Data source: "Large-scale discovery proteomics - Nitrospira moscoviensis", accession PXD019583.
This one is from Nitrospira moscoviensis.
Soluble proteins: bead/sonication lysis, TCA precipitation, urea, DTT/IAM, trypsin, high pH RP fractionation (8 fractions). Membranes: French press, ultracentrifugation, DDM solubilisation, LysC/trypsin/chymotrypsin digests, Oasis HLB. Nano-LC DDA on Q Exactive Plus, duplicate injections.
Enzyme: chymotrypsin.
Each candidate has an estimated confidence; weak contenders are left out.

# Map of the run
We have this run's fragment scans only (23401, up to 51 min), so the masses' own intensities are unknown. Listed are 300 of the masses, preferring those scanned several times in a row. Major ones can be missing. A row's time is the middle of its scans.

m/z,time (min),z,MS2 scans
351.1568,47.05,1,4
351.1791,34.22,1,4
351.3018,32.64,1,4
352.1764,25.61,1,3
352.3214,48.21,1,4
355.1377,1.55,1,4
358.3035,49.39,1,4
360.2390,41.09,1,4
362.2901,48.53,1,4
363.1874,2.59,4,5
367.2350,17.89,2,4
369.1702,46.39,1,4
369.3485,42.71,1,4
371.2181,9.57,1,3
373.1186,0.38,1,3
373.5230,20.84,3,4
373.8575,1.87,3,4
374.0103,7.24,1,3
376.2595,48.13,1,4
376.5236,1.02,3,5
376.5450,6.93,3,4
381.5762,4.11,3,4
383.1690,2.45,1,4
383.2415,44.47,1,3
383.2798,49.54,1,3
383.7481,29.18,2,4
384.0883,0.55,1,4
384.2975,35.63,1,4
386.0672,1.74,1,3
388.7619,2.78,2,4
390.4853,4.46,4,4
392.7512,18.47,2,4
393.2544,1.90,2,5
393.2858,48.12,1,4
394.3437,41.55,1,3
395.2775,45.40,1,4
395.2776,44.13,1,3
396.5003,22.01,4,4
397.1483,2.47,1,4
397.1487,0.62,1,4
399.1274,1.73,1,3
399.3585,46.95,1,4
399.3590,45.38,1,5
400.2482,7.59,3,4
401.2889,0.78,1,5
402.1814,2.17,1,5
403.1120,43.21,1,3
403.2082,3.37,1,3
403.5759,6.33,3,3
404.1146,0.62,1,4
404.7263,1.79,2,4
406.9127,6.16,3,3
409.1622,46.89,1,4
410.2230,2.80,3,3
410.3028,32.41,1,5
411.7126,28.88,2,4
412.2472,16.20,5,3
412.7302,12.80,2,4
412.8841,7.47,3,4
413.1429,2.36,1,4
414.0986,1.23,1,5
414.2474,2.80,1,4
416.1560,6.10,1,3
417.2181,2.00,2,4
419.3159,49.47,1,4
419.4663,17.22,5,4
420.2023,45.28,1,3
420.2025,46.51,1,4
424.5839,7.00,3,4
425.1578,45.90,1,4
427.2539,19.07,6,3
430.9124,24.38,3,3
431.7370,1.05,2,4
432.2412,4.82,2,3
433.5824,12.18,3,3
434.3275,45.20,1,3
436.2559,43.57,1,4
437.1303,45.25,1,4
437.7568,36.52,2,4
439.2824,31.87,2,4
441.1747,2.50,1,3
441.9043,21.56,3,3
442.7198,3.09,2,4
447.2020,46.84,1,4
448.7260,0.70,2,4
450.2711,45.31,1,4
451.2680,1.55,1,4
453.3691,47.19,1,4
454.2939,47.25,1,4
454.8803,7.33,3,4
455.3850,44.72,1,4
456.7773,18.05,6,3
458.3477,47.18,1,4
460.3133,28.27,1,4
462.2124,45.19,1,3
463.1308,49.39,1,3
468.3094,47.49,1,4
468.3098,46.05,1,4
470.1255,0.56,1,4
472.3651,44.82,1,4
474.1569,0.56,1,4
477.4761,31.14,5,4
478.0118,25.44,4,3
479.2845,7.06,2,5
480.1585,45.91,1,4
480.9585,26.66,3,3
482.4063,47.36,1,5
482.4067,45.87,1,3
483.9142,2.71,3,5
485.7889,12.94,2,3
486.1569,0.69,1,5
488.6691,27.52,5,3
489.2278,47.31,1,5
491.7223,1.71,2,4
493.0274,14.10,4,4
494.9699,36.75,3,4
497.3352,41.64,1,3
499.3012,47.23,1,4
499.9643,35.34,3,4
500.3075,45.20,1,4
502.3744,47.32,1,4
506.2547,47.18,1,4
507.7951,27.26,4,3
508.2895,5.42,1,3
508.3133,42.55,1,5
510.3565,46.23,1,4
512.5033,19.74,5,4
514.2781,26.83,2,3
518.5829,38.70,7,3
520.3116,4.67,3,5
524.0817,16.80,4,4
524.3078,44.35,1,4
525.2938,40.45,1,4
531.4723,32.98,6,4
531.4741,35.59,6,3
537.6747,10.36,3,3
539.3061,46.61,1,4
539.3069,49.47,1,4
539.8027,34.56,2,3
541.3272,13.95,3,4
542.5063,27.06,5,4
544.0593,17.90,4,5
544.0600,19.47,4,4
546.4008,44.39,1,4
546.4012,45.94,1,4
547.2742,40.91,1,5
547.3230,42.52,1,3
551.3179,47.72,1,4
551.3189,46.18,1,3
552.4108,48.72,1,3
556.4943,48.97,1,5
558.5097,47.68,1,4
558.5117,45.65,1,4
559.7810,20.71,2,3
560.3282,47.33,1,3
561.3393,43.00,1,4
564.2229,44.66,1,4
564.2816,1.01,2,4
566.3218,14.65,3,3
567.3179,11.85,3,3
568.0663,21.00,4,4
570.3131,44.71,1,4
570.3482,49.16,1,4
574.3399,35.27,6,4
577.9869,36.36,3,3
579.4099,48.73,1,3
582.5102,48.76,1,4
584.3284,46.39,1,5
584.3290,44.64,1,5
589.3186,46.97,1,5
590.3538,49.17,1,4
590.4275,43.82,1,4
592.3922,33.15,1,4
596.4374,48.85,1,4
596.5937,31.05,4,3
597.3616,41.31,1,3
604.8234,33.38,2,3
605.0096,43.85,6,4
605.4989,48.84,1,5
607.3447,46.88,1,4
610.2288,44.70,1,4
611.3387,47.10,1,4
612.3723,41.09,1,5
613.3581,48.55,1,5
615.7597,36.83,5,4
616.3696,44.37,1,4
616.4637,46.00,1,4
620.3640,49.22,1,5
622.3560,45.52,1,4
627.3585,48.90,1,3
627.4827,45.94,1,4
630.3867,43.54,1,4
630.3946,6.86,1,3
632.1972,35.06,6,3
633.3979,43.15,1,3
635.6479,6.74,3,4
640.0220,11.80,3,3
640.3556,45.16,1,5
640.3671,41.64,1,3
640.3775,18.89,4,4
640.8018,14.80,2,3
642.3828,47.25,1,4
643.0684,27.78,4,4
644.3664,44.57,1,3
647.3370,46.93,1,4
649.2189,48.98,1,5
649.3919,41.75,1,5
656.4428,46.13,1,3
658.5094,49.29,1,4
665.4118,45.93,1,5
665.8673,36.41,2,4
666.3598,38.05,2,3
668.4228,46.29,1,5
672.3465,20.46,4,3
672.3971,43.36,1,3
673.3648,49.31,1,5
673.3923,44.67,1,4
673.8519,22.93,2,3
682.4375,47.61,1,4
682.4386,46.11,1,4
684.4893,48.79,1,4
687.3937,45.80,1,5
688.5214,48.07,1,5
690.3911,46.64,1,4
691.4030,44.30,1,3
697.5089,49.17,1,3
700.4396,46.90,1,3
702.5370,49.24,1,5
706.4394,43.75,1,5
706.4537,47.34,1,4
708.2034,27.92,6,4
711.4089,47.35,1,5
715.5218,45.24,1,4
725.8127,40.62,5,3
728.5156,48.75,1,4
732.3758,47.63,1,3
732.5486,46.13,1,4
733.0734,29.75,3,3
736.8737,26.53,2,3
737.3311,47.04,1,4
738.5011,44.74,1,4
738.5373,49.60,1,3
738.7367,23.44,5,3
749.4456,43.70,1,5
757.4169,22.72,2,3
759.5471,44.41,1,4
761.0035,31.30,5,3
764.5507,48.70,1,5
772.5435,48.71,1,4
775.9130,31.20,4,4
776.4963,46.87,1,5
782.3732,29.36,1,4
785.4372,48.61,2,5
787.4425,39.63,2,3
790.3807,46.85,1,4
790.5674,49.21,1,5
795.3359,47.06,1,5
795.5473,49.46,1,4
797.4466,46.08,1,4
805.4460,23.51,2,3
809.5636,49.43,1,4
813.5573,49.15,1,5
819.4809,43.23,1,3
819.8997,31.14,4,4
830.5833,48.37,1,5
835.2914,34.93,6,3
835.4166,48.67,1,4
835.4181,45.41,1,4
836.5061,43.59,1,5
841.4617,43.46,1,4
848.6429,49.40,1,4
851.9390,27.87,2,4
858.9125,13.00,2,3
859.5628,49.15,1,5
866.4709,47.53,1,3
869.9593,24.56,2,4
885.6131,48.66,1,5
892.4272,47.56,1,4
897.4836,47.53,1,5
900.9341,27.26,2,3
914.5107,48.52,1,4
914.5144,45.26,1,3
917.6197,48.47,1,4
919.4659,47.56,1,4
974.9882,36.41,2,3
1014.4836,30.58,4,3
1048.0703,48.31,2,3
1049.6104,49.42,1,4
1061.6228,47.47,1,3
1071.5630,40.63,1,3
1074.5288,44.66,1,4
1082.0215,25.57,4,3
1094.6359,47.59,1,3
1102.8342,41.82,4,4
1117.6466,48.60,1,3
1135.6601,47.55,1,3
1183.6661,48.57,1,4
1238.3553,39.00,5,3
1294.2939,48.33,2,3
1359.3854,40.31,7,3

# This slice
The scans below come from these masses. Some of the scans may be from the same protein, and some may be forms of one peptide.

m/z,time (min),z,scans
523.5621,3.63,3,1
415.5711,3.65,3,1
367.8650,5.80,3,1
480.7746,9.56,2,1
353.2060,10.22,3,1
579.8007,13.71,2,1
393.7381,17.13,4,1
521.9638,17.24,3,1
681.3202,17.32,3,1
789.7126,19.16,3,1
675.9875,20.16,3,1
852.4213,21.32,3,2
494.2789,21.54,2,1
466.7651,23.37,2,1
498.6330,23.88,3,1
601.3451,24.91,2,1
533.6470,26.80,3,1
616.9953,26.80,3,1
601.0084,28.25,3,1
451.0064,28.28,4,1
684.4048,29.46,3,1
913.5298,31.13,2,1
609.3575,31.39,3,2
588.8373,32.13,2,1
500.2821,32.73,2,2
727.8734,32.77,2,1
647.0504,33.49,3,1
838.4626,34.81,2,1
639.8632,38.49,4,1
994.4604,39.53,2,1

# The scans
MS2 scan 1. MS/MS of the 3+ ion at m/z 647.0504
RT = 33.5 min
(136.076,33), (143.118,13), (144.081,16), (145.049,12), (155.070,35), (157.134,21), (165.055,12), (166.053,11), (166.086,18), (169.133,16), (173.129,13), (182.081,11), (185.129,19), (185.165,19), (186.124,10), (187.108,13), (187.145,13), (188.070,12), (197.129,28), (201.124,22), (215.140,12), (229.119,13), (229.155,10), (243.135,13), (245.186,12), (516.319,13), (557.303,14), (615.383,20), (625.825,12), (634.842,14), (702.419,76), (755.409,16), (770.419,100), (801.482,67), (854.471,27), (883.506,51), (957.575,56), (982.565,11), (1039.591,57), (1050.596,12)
Best candidate: LAVTRGGDIVGVVSVRDLL, probability 0.99
Peak identities: b8 (770.419), y6 (702.419), y7 (801.482), b11 (1039.591), y9 (957.575), b9 (883.506), internal VT (201.124), a2 (157.134), y5 (615.383), b2 (185.129), internal VT-CO (173.129), internal DI (229.119), internal VS (187.108), y4 (516.319), y2 (245.186), b10 (982.565)

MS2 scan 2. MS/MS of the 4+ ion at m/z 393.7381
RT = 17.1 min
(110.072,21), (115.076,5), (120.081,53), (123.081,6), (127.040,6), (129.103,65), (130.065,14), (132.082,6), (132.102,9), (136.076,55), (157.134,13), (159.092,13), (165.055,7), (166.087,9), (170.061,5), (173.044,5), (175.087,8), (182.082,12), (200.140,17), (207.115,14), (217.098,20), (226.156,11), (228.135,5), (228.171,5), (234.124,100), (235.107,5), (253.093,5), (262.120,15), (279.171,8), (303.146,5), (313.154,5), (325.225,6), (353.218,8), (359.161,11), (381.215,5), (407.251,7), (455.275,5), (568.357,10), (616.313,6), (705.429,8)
Best candidate: ALRIGQVEPKVKAY, probability 0.60 or another sequence or form, probability 0.40
Peak identities: Imm-Y (136.076), a2 (157.134), y1 (182.082), y6 (705.429), y6++ (353.218), y3 (381.215), y2-H2O (235.107)

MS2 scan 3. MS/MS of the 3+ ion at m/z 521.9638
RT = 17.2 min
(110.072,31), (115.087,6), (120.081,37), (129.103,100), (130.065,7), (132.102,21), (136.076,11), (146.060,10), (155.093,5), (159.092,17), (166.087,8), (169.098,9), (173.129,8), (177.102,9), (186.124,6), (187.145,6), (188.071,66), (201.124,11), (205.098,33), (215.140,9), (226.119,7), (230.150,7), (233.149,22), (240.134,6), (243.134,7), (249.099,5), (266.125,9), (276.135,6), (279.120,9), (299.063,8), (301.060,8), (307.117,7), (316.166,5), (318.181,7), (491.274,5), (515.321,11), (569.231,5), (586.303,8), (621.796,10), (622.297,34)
Best candidate: KGFLEEGNKTKVTL, probability 0.60 or KGKIGNFTLISGDTI, probability 0.10 or another sequence or form, probability 0.30
More than one peptide fits the precursor and some of the fragments.
Peak identities (first sequence): Imm-F (120.081), y2 (233.149), y1 (132.102), b2-NH3 (169.098), y2-H2O (215.140), b2 (186.124), b3-NH3 (316.166)

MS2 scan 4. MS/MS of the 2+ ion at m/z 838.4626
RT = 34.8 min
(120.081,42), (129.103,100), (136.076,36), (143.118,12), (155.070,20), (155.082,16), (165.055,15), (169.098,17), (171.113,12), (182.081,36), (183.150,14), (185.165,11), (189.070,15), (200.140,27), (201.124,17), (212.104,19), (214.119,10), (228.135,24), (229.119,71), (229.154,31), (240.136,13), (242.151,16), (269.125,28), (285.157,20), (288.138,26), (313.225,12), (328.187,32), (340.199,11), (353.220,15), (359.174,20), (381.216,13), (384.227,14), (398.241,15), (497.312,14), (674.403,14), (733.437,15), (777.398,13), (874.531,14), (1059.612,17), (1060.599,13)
Best candidate: MGVAIQEITPALAKSF, probability 0.65 or another sequence or form, probability 0.35
Peak identities: Imm-F (120.081), b3 (288.138), b4 (359.174), y7 (733.437), b2 (189.070), y3 (381.216)

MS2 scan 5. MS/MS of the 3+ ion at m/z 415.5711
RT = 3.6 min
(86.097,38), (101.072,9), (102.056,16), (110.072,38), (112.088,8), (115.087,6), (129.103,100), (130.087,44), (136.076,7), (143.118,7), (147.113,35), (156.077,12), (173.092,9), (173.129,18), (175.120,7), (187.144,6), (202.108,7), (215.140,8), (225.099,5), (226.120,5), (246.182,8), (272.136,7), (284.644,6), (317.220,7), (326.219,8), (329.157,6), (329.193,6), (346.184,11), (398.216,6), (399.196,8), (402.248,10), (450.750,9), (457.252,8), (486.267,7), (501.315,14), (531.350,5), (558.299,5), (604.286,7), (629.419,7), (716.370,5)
Best candidate: RDGKEQTIAVK, probability 0.99
Peak identities: y1-H2O (129.103), y1-NH3 (130.087), Imm-L/I (86.097), y1 (147.113), Imm-E (102.056), b3-H2O++ (156.077), Imm-Q (101.072), b4 (457.252), b7-H2O++ (399.196), y2 (246.182), Imm-R-NH3 (112.088), y3 (317.220), b2 (272.136), b5-H2O++ (284.644), b3 (329.157), y5 (531.350)

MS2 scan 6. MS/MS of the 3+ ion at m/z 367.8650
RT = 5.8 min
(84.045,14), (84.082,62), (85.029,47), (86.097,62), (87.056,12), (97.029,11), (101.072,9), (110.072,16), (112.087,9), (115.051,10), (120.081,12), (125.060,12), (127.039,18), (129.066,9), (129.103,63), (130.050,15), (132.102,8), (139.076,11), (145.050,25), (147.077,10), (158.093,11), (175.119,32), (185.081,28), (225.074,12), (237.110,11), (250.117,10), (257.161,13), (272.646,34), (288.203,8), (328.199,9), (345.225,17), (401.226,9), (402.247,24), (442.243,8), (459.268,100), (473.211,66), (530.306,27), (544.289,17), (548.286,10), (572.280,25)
Best candidate: KAAGM[+15.9949]PGAGGRL, probability 0.80 or KAAGM[+15.9949]PAGGGRL, probability 0.10 or SNRDVAGGGLR, probability 0.05
Peak identities (first sequence): Imm-K-NH3 (84.082), Imm-L/I (86.097), y6 (530.306), y4 (402.247), y3 (345.225), Imm-R-NH3 (112.087), b4 (328.199), y2 (288.203), y1 (132.102)

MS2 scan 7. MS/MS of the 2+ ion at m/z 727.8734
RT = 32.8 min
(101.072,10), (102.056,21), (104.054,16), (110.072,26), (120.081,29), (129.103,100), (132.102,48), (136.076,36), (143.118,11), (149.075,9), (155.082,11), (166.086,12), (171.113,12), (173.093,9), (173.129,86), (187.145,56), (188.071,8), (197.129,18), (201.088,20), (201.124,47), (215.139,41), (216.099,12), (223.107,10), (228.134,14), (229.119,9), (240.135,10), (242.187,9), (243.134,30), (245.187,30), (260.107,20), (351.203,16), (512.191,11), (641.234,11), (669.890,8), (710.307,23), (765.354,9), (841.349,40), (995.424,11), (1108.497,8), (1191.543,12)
Best candidate: SLEGADHMPGITLL picked at isotope +1, probability 0.99
Peak identities: a2 (173.129), y1 (132.102), b2 (201.124), b8 (841.349), y2 (245.187), Imm-H (110.072), b7 (710.307), Imm-E (102.056), Imm-M (104.054), b12-H2O (1191.543), b10 (995.424), b11 (1108.497)

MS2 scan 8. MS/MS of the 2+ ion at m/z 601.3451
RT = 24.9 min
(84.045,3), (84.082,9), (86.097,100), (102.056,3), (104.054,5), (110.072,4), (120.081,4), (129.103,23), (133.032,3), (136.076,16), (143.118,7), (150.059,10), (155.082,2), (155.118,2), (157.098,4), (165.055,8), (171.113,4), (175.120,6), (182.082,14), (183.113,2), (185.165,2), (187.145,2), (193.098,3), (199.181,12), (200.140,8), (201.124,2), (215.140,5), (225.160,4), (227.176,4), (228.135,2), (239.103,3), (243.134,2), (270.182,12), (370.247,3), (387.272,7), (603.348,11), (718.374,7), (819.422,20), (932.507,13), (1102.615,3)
Best candidate: VGILTDTDIVR, probability 0.99
Peak identities: Imm-L/I (86.097), a2 (129.103), y7 (819.422), y8 (932.507), b3 (270.182), internal IL-CO (199.181), y5 (603.348), y6 (718.374), y3 (387.272), internal GI-CO (143.118), y1 (175.120), internal LT (215.140), internal IL (227.176), b2 (157.098), internal GI (171.113), y3-NH3 (370.247), y10 (1102.615), internal LT-CO (187.145)

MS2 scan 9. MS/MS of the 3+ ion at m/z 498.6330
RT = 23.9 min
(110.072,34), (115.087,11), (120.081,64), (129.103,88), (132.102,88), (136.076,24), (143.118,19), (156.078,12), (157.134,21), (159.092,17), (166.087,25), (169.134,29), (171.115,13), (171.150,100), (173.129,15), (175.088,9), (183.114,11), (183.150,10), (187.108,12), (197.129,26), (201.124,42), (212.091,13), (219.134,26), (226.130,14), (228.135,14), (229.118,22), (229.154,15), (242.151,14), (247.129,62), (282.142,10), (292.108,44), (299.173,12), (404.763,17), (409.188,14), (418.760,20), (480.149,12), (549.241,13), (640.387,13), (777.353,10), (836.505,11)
Best candidate: KRLGGQPVLQGIDL, probability 0.90
Peak identities: y1 (132.102), y2 (247.129), y2-H2O (229.118), b8++ (418.760), internal LGG (228.135), b6 (640.387), internal LQG (299.173), b8 (836.505)

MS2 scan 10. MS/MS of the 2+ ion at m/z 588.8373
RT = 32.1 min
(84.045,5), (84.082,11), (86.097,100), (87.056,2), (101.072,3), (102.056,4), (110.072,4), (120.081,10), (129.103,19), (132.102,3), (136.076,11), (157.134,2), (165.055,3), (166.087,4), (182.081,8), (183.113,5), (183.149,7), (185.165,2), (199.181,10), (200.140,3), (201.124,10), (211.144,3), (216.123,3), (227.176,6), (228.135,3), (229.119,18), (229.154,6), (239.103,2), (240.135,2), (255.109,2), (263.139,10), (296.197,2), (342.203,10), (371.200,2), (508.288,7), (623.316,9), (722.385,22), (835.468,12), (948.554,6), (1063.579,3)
Best candidate: LDLLVDRIGY, probability 0.99
Peak identities: Imm-L/I (86.097), y6 (722.385), b2 (229.119), y7 (835.468), Imm-Y (136.076), b3 (342.203), internal LL-CO (199.181), a2 (201.124), y5 (623.316), y1 (182.081), y4 (508.288), internal LL (227.176), y8 (948.554), y9 (1063.579), y2 (239.103)

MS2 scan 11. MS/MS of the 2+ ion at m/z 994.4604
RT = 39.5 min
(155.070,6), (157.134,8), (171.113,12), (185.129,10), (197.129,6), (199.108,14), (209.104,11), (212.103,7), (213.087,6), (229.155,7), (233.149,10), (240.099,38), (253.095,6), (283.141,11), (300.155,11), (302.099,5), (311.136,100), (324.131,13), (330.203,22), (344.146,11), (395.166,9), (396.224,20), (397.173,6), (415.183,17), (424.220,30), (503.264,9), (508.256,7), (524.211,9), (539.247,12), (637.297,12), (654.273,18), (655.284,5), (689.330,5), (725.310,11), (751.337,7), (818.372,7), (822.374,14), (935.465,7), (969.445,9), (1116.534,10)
Best candidate: [-17.0265]-QQALDDAFGQIEADHALY, probability 0.99
Peak identities: b3 (311.136), b2 (240.099), b4 (424.220), a4 (396.224), b6 (654.273), internal ALDD (415.183), internal ADH (324.131), b5 (539.247), internal LDD (344.146), internal ALD (300.155), internal HA (209.104), b7 (725.310), a3 (283.141), y10 (1116.534), internal AL (185.129), internal ADHA (395.166), y4 (503.264), internal AL-CO (157.134), a2 (212.103), y7 (818.372), internal DH (253.095), y6 (689.330), internal DDA (302.099)

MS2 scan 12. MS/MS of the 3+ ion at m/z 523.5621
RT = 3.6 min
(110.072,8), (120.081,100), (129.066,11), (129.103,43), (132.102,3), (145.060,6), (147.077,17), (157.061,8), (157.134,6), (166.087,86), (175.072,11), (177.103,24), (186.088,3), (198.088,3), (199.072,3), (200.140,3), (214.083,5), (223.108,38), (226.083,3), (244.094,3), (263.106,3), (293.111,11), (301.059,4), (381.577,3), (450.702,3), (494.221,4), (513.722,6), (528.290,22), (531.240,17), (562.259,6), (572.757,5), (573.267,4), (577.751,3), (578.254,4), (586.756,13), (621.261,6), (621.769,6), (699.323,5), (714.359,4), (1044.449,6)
Best candidate: SSSSGRHGSGSGQSSGF, probability 0.99
Peak identities: Imm-F (120.081), y1 (166.087), y2 (223.108), a2 (147.077), b13++ (586.756), b2 (175.072), Imm-H (110.072), b2-H2O (157.061), b6 (562.259), b12-H2O++ (513.722), internal SG (145.060), b12 (1044.449), b7 (699.323), b11++ (494.221), b13-H2O++ isotope (578.254), b3-H2O (244.094), b13-H2O++ (577.751), b10++ (450.702), internal GQ (186.088)

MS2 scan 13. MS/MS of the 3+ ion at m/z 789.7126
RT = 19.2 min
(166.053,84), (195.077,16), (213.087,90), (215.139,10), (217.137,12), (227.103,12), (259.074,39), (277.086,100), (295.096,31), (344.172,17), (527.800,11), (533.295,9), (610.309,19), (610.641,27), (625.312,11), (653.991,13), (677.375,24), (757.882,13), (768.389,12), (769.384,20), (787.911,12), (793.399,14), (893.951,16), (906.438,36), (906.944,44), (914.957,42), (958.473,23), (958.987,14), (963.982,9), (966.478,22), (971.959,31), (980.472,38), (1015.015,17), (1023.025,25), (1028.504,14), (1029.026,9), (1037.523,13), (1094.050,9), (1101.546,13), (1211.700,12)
Best candidate: unidentified

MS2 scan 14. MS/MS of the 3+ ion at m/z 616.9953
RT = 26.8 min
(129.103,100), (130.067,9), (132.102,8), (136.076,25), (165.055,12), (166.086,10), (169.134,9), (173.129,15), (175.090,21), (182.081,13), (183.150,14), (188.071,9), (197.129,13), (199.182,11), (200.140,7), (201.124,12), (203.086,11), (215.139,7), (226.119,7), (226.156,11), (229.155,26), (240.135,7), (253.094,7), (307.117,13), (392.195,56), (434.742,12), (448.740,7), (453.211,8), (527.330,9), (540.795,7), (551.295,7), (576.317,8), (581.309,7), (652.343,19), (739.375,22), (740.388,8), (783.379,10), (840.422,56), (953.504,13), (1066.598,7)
Best candidate: MAKSIHDLITSTQRTF, probability 0.99
Peak identities: y7 (840.422), b7++ (392.195), y6 (739.375), a2 (175.090), y5 (652.343), y8 (953.504), b2 (203.086), b7 (783.379), y1 (166.086), internal SIHD (453.211), y4 (551.295), y9 (1066.598), b8++ (448.740)

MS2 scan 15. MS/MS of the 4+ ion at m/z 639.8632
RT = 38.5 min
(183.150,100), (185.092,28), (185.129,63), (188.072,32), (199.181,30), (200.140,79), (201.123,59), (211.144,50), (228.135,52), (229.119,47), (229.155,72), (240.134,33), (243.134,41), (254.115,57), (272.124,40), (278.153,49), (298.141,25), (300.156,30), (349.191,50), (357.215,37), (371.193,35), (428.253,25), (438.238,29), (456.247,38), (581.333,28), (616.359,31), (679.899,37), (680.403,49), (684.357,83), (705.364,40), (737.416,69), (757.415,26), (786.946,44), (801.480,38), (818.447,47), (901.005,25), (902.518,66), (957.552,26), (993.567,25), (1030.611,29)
Best candidate: AIPSSIALDIVDSLQKTGKVVRGW picked at isotope +3, probability 0.90
Peak identities: y13++ (737.416), y8 (902.518), b2 (185.129), internal PSS-H2O (254.115), y12++ isotope (680.403), y14++ (786.946), internal PSS (272.124), b5 (456.247), y7 (801.480), y12++ (679.899), y5 (616.359), internal ALD (300.156), y9 (1030.611), b5-H2O (438.238), y17++ (957.552), y16++ (901.005), a5 (428.253)

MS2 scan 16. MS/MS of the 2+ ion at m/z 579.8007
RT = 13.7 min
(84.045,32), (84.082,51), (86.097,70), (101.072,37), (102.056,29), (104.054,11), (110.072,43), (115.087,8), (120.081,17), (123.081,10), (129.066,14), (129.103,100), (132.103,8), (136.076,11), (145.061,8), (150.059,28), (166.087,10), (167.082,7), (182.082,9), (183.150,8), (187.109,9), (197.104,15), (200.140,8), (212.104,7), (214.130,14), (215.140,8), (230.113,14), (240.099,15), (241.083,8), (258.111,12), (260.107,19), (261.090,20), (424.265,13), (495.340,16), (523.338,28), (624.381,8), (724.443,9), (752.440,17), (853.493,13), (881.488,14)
Best candidate: GRPIVTQEQM, probability 0.99
Peak identities: Imm-L/I (86.097), Imm-Q (101.072), Imm-E-H2O (84.045), Imm-E (102.056), b5 (523.338), y1 (150.059), y2-NH3 (261.090), y2-H2O (260.107), b7 (752.440), a5 (495.340), b2-NH3 (197.104), b2 (214.130), b8 (881.488), b4 (424.265), a8 (853.493), Imm-M (104.054), a7 (724.443), b6 (624.381)

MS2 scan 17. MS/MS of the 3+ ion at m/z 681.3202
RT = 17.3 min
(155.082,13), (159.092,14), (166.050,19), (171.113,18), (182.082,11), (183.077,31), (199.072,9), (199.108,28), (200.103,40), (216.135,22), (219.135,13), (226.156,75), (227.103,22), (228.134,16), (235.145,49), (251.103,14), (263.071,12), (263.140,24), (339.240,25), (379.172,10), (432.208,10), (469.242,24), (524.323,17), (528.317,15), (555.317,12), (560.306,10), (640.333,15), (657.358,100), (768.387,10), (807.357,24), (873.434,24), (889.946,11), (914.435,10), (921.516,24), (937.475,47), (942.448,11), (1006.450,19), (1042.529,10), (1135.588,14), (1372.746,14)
Best candidate: AQSKISEM[+15.9949]DYSEPKIGQD, probability 0.90
Peak identities: y6 (657.358), b2 (200.103), b2-NH3 (183.077), internal PKI (339.240), y8 (873.434), b9 (1006.450), internal PKIGQ (524.323), y6-NH3 (640.333), b5 (528.317), y4 (432.208), y5 (560.306), y7-H2O (768.387)

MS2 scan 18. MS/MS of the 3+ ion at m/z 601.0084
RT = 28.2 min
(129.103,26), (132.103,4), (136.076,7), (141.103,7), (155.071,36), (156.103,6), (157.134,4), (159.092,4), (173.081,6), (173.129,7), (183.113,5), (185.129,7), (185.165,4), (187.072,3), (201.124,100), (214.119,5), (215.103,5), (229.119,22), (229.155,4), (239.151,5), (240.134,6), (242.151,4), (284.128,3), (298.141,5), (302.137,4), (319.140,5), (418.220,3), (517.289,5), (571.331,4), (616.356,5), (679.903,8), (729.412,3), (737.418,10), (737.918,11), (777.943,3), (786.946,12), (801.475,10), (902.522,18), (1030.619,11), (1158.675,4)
Best candidate: DIVDSLQKTGKVVRGW, probability 0.99
Peak identities: a2 (201.124), b2 (229.119), y8 (902.522), y14++ (786.946), y9 (1030.619), y13++ isotope (737.918), y7 (801.475), y13++ (737.418), y12++ (679.903), internal VD (215.103), y4 (517.289), y5 (616.356), internal VDS (302.137), y10-NH3++ (571.331), y10 (1158.675), Imm-W (159.092), internal LQ (242.151), y14-H2O++ (777.943), y3 (418.220)

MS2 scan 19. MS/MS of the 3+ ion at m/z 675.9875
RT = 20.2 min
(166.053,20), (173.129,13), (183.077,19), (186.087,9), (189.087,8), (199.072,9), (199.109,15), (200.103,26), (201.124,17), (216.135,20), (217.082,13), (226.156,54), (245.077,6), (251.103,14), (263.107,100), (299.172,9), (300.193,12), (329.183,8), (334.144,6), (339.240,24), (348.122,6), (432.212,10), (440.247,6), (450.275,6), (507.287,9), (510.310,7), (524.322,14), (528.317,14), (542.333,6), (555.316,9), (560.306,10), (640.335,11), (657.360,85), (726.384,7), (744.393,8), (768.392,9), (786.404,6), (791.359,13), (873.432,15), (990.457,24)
Relative to scan 17, this peptide measures about 16.00 Da lighter. Recurring here: that scan's b2, b5, y4, y5, y6 and y8. Moved by the same mass: scan 17's b9 to 990.457.
Best candidate: AQSKISEMDYSEPKIGQD, probability 0.99
Peak identities: y6 (657.360), internal PK (226.156), b2 (200.103), b9 (990.457), internal PKI (339.240), internal SK (216.135), b2-NH3 (183.077), internal IS (201.124), y8 (873.432), internal PKIGQ (524.322), internal YS (251.103), b5 (528.317), internal SE (217.082), internal IS-CO (173.129), y6-NH3 (640.335), y5 (560.306), y4 (432.212), internal SE-H2O (199.072), y7-H2O (768.392), internal GQ (186.087), b6-H2O++ (299.172), internal SE-CO (189.087), y6++ (329.183), b7 (744.393), b5-H2O (510.310), b7-H2O (726.384), y2-NH3 (245.077), y7 (786.404), internal SEM (348.122)

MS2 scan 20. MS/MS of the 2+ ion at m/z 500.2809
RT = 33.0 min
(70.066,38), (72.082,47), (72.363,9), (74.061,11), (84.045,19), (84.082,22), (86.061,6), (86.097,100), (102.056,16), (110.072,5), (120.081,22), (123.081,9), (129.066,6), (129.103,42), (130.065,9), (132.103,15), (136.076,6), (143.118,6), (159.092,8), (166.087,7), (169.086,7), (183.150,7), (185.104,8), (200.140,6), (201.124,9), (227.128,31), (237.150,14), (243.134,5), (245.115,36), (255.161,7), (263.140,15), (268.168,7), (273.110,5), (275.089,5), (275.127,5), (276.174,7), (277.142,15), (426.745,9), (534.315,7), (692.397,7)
Best candidate: no confident match

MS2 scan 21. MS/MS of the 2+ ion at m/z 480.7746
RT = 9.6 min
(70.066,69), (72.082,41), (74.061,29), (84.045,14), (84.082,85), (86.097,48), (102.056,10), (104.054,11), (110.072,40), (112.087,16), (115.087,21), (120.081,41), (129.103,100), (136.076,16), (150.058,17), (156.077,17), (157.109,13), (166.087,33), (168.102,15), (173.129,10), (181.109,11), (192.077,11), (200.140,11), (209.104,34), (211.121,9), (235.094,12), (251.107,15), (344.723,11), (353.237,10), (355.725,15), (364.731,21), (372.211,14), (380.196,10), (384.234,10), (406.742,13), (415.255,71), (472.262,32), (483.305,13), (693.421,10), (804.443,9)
Best candidate: RNLVARTM, probability 0.95
Peak identities: Imm-L/I (86.097), Imm-V (72.082), prec-NH3++ (472.262), Imm-T (74.061), y1 (150.058), Imm-R-NH3 (112.087), y2 (251.107), b6++ (355.725), b4 (483.305), Imm-M (104.054), b6-NH3 (693.421), b3 (384.234), y7 (804.443)

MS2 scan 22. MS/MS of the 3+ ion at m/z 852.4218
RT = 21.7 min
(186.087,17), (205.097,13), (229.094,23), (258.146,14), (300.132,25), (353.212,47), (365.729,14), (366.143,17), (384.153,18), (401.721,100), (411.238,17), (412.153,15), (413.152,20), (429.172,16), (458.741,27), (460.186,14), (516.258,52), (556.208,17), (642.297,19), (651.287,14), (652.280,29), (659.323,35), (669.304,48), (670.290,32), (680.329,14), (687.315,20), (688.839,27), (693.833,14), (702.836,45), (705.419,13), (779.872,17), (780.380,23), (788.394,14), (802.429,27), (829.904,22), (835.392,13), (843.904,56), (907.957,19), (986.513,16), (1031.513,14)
Best candidate: unassigned

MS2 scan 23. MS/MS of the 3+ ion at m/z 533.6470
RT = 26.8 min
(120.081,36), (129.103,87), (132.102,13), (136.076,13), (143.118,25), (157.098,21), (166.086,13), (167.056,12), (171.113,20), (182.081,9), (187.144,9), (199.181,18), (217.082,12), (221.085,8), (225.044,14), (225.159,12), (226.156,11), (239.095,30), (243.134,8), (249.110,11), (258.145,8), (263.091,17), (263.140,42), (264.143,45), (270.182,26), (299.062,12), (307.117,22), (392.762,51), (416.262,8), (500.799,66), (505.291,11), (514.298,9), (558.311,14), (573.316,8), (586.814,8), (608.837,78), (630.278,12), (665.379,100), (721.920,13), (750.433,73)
Best candidate: VGILTDTDIVRRAVA, probability 0.99
Peak identities: y12++ (665.379), a2 (129.103), y11++ (608.837), y14++ (750.433), y9++ (500.799), y7++ (392.762), b3 (270.182), b2 (157.098), y2-H2O (171.113), y10++ (558.311), y13++ (721.920), internal TD (217.082), y4 (416.262)

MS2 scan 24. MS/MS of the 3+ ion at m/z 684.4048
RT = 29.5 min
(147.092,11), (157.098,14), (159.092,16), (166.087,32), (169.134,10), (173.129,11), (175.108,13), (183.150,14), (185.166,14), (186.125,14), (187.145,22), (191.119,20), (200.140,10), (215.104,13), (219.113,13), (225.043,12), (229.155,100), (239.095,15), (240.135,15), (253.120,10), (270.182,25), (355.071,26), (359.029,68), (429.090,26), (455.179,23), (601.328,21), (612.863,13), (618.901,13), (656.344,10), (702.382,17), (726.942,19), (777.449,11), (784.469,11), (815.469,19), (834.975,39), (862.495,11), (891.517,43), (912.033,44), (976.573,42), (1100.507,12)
Relative to scan 23, the neutral mass is about 452.27 Da heavier. Recurring here: that scan's b2 and b3. Shifted by that mass, divided by the ion's charge: scan 23's y7++ to 618.901 (y12++ here), y9++ to 726.942 (y14++ here), y11++ to 834.975 (y16++ here), y12++ to 891.517 (y17++ here), y14++ to 976.573 (y19++ here).
Best candidate: VGILTDTDIVRRAVAGGKPL, probability 0.90
Peak identities: y2 (229.155), b18++ (912.033), y17++ (891.517), y19++ (976.573), y16++ (834.975), b3 (270.182), y14++ (726.942), b2 (157.098), y12++ (618.901)

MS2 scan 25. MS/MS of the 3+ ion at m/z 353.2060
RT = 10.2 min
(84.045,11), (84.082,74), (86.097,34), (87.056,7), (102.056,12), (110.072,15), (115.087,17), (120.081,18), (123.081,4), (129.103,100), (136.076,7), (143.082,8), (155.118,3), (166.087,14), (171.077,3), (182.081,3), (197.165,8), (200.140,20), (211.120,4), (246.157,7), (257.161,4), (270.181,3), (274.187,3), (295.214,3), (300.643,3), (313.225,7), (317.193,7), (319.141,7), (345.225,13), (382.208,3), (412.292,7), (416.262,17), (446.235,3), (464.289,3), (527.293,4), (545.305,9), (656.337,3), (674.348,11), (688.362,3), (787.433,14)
Best candidate: KALAEEQRL, probability 0.99
Peak identities: Imm-K-NH3 (84.082), Imm-L/I (86.097), b2 (200.140), y3 (416.262), Imm-E (102.056), Imm-E-H2O (84.045), y5 (674.348), y4 (545.305), b3 (313.225), y4-H2O (527.293), y5-H2O (656.337), b3-H2O (295.214)

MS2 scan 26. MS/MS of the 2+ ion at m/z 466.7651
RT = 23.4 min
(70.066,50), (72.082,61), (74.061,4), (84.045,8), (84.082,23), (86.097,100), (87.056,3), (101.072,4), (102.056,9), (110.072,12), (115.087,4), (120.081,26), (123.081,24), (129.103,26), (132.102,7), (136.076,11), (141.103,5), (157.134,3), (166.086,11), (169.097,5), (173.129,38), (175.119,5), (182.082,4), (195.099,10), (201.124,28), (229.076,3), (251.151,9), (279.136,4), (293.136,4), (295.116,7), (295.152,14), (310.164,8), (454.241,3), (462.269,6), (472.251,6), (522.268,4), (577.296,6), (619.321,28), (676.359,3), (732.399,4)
Best candidate: SLLPAERF, probability 0.95
Peak identities: Imm-L/I (86.097), Imm-P (70.066), a2 (173.129), y5 (619.321), b2 (201.124), Imm-F (120.081), y1 (166.086), Imm-E (102.056), y5++ (310.164), Imm-E-H2O (84.045), internal PA (169.097), internal PA-CO (141.103), y6 (732.399), y4 (522.268), internal PAER (454.241)

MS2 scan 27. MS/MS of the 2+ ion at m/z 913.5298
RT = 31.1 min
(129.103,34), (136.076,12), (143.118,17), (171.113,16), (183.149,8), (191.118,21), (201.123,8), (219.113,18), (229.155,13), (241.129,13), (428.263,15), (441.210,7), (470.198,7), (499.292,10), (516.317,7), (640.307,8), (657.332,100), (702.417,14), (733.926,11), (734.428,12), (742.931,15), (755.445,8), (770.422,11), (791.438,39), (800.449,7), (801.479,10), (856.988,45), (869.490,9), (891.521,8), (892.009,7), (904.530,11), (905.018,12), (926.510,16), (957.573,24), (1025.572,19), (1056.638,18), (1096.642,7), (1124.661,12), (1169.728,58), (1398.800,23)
Compared with scan 1, this peptide measures about 113.08 Da lighter. The peaks in common include scan 1's y4, y6, y7 and y9. Moved by the same mass: scan 1's b8 to 657.332 (b7 here), b9 to 770.422 (b8 here), b10 to 869.490 (b9 here), b11 to 926.510 (b10 here).
Best candidate: AVTRGGDIVGVVSVRDLL, probability 0.99
Peak identities: b7 (657.332), y11 (1169.728), b16++ (791.438), y9 (957.573), y14 (1398.800), b11 (1025.572), y10 (1056.638), a2 (143.118), b10 (926.510), b2 (171.113), b4 (428.263), y6 (702.417), b12 (1124.661), prec-NH3++ (905.018), b15++ isotope (734.428), prec-H2O++ (904.530), b15++ (733.926), b8 (770.422), y4-NH3 (499.292), y7 (801.479), b9 (869.490), internal VT (201.123), b7-NH3 (640.307), y4 (516.317)

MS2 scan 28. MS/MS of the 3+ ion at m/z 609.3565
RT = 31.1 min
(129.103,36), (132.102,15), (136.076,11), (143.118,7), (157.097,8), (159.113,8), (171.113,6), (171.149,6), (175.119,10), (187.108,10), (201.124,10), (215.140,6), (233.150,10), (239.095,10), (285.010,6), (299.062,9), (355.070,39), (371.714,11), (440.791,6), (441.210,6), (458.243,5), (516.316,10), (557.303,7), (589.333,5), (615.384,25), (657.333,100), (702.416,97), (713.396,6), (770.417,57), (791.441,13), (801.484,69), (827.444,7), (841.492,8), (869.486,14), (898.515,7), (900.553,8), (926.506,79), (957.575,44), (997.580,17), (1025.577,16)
Same neutral mass as scan 27, in a different charge state and at about the same time. Recurring here: scan 27's b9, b10, b11, b16++, y4, y6, y7 and y9.
Best candidate: AVTRGGDIVGVVSVRDLL, probability 0.99
Peak identities: b7 (657.333), y6 (702.416), b10 (926.506), y7 (801.484), b8 (770.417), y9 (957.575), internal VG-CO (129.103), y5 (615.384), a11 (997.580), b11 (1025.577), y1 (132.102), b9 (869.486), b16++ (791.441), internal VT (201.124), internal VS (187.108), y4 (516.316), a9 (841.492), internal VS-CO (159.113), internal VG (157.097), y8 (900.553), a10 (898.515), a2 (143.118), b2 (171.113)

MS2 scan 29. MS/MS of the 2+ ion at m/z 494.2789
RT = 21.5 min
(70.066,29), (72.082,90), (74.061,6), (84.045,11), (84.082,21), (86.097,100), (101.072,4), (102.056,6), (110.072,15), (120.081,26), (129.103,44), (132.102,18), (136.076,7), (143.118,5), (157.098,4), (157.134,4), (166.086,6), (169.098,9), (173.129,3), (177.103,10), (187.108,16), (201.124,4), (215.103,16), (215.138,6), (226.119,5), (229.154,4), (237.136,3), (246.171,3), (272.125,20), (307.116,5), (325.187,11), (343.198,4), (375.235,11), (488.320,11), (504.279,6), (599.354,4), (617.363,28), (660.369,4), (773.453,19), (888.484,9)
Best candidate: VDGVEISRL, probability 0.99
Peak identities: Imm-L/I (86.097), Imm-V (72.082), internal GV-CO (129.103), y5 (617.363), b3 (272.125), y7 (773.453), y1 (132.102), b2 (215.103), a2 (187.108), y4 (488.320), y3 (375.235), Imm-E-H2O (84.045), y8 (888.484), Imm-E (102.056), internal GV (157.098), internal IS (201.124), y5-H2O (599.354), internal IS-CO (173.129)

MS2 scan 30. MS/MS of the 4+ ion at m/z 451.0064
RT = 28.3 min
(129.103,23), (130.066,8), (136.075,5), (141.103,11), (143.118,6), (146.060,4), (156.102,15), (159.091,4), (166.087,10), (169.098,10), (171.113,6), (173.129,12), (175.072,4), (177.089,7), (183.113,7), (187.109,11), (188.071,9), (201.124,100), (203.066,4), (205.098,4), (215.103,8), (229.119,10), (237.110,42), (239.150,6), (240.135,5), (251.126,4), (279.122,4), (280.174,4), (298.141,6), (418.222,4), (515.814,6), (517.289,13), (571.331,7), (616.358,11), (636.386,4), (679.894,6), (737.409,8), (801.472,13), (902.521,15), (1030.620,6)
The same neutral mass as scan 18, at another charge and at about the same time. Recurring here: that scan's y3, y4, y5, y7, y8, y9, y12++ and y13++.
Best candidate: DIVDSLQKTGKVVRGW, probability 0.99
Peak identities: a2 (201.124), y8 (902.521), y4 (517.289), y7 (801.472), y5 (616.358), internal VD-CO (187.109), b2 (229.119), y13++ (737.409), internal VD (215.103), y10-NH3++ (571.331), y12++ (679.894), y9 (1030.620), y9++ (515.814), internal DS (203.066), internal DS-CO (175.072), y11++ (636.386), y3 (418.222), Imm-W (159.091), y1 (205.098)

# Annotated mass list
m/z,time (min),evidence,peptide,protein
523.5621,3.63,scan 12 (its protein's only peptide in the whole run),SSSSGRHGSGSGQSSGF,"HRNR of Homo sapiens, a contaminant (rests on one peptide)"
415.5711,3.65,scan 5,RDGKEQTIAVK,htrA
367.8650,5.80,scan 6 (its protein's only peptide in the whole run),KAAGM[+15.9949]PGAGGRL (uncertain),"PAS domain S-box protein (A0A0K2GAA4), if the peptide is right (rests on one peptide)"
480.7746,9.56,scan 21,RNLVARTM,htrA
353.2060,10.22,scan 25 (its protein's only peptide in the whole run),KALAEEQRL,Uncharacterized protein (A0A0K2G7Y7) (rests on one peptide)
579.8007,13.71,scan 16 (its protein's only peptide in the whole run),GRPIVTQEQM,hpt (rests on one peptide)
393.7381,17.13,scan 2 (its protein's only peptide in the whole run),ALRIGQVEPKVKAY (uncertain),"gatA, if the peptide is right (rests on one peptide)"
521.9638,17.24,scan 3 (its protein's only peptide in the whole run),KGFLEEGNKTKVTL (uncertain),"infC, if the peptide is right (rests on one peptide)"
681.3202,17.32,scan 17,AQSKISEM[+15.9949]DYSEPKIGQD,CBS domain-containing protein (A0A0K2GB32)
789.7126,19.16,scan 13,not assigned,-
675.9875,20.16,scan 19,AQSKISEMDYSEPKIGQD,CBS domain-containing protein (A0A0K2GB32)
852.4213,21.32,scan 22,not assigned,-
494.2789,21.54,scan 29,VDGVEISRL,yrbF
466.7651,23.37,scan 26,SLLPAERF,Uncharacterized protein (A0A0K2GJV9)
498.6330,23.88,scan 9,KRLGGQPVLQGIDL,yrbF
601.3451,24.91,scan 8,VGILTDTDIVR,CBS domain-containing protein (A0A0K2GB32)
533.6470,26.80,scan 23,VGILTDTDIVRRAVA,CBS domain-containing protein (A0A0K2GB32)
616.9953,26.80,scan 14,MAKSIHDLITSTQRTF,yrbF
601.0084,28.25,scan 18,DIVDSLQKTGKVVRGW,htrA
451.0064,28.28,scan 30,DIVDSLQKTGKVVRGW,htrA
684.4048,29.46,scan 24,VGILTDTDIVRRAVAGGKPL,CBS domain-containing protein (A0A0K2GB32)
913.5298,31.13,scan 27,AVTRGGDIVGVVSVRDLL,CBS domain-containing protein (A0A0K2GB32)
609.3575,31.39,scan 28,AVTRGGDIVGVVSVRDLL,CBS domain-containing protein (A0A0K2GB32)
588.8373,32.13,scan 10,LDLLVDRIGY,Uncharacterized protein (A0A0K2GJV9)
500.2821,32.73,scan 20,not assigned,-
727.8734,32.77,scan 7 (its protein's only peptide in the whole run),SLEGADHMPGITLL picked at isotope +1,Uncharacterized protein (A0A0K2GHU9) (rests on one peptide)
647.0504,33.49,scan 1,LAVTRGGDIVGVVSVRDLL,CBS domain-containing protein (A0A0K2GB32)
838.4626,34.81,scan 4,MGVAIQEITPALAKSF (uncertain),"htrA, if the peptide is right"
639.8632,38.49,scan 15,AIPSSIALDIVDSLQKTGKVVRGW picked at isotope +3,htrA
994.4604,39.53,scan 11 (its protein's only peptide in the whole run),[-17.0265]-QQALDDAFGQIEADHALY,Uncharacterized protein (A0A0K2GHU9) (rests on one peptide)

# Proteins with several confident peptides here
- Scans 1, 8, 17, 19, 23, 24, 27 and 28: 6 peptides of CBS domain-containing protein (NITMOv2_1735, A0A0K2GB32). These scans cover residues 46-65, 102-120 and 127-144 of its 144 residues.
- Scans 5, 15, 18, 21 and 30: 4 peptides of Putative periplasmic serine endoprotease DegP-like (htrA, A0A0K2GGK4). These scans cover residues 267-290, 352-359 and 370-380 of its 504 residues. Scan 4 may belong here too.
- Scans 7 and 11: 2 peptides of Uncharacterized protein (NITMOv2_3817, A0A0K2GHU9). These scans cover residues 61-74 and 168-185 of its 192 residues.
- Scans 9, 14 and 29: 3 peptides of Toluene transporter subunit: ATP-binding component of ABC superfamily (yrbF, A0A0K2G874). These scans cover residues 9-22, 60-68 and 172-187 of its 252 residues.
- Scans 10 and 26: 2 peptides of Uncharacterized protein (NITMOv2_4858, A0A0K2GJV9). These scans cover residues 40-57 of its 89 residues.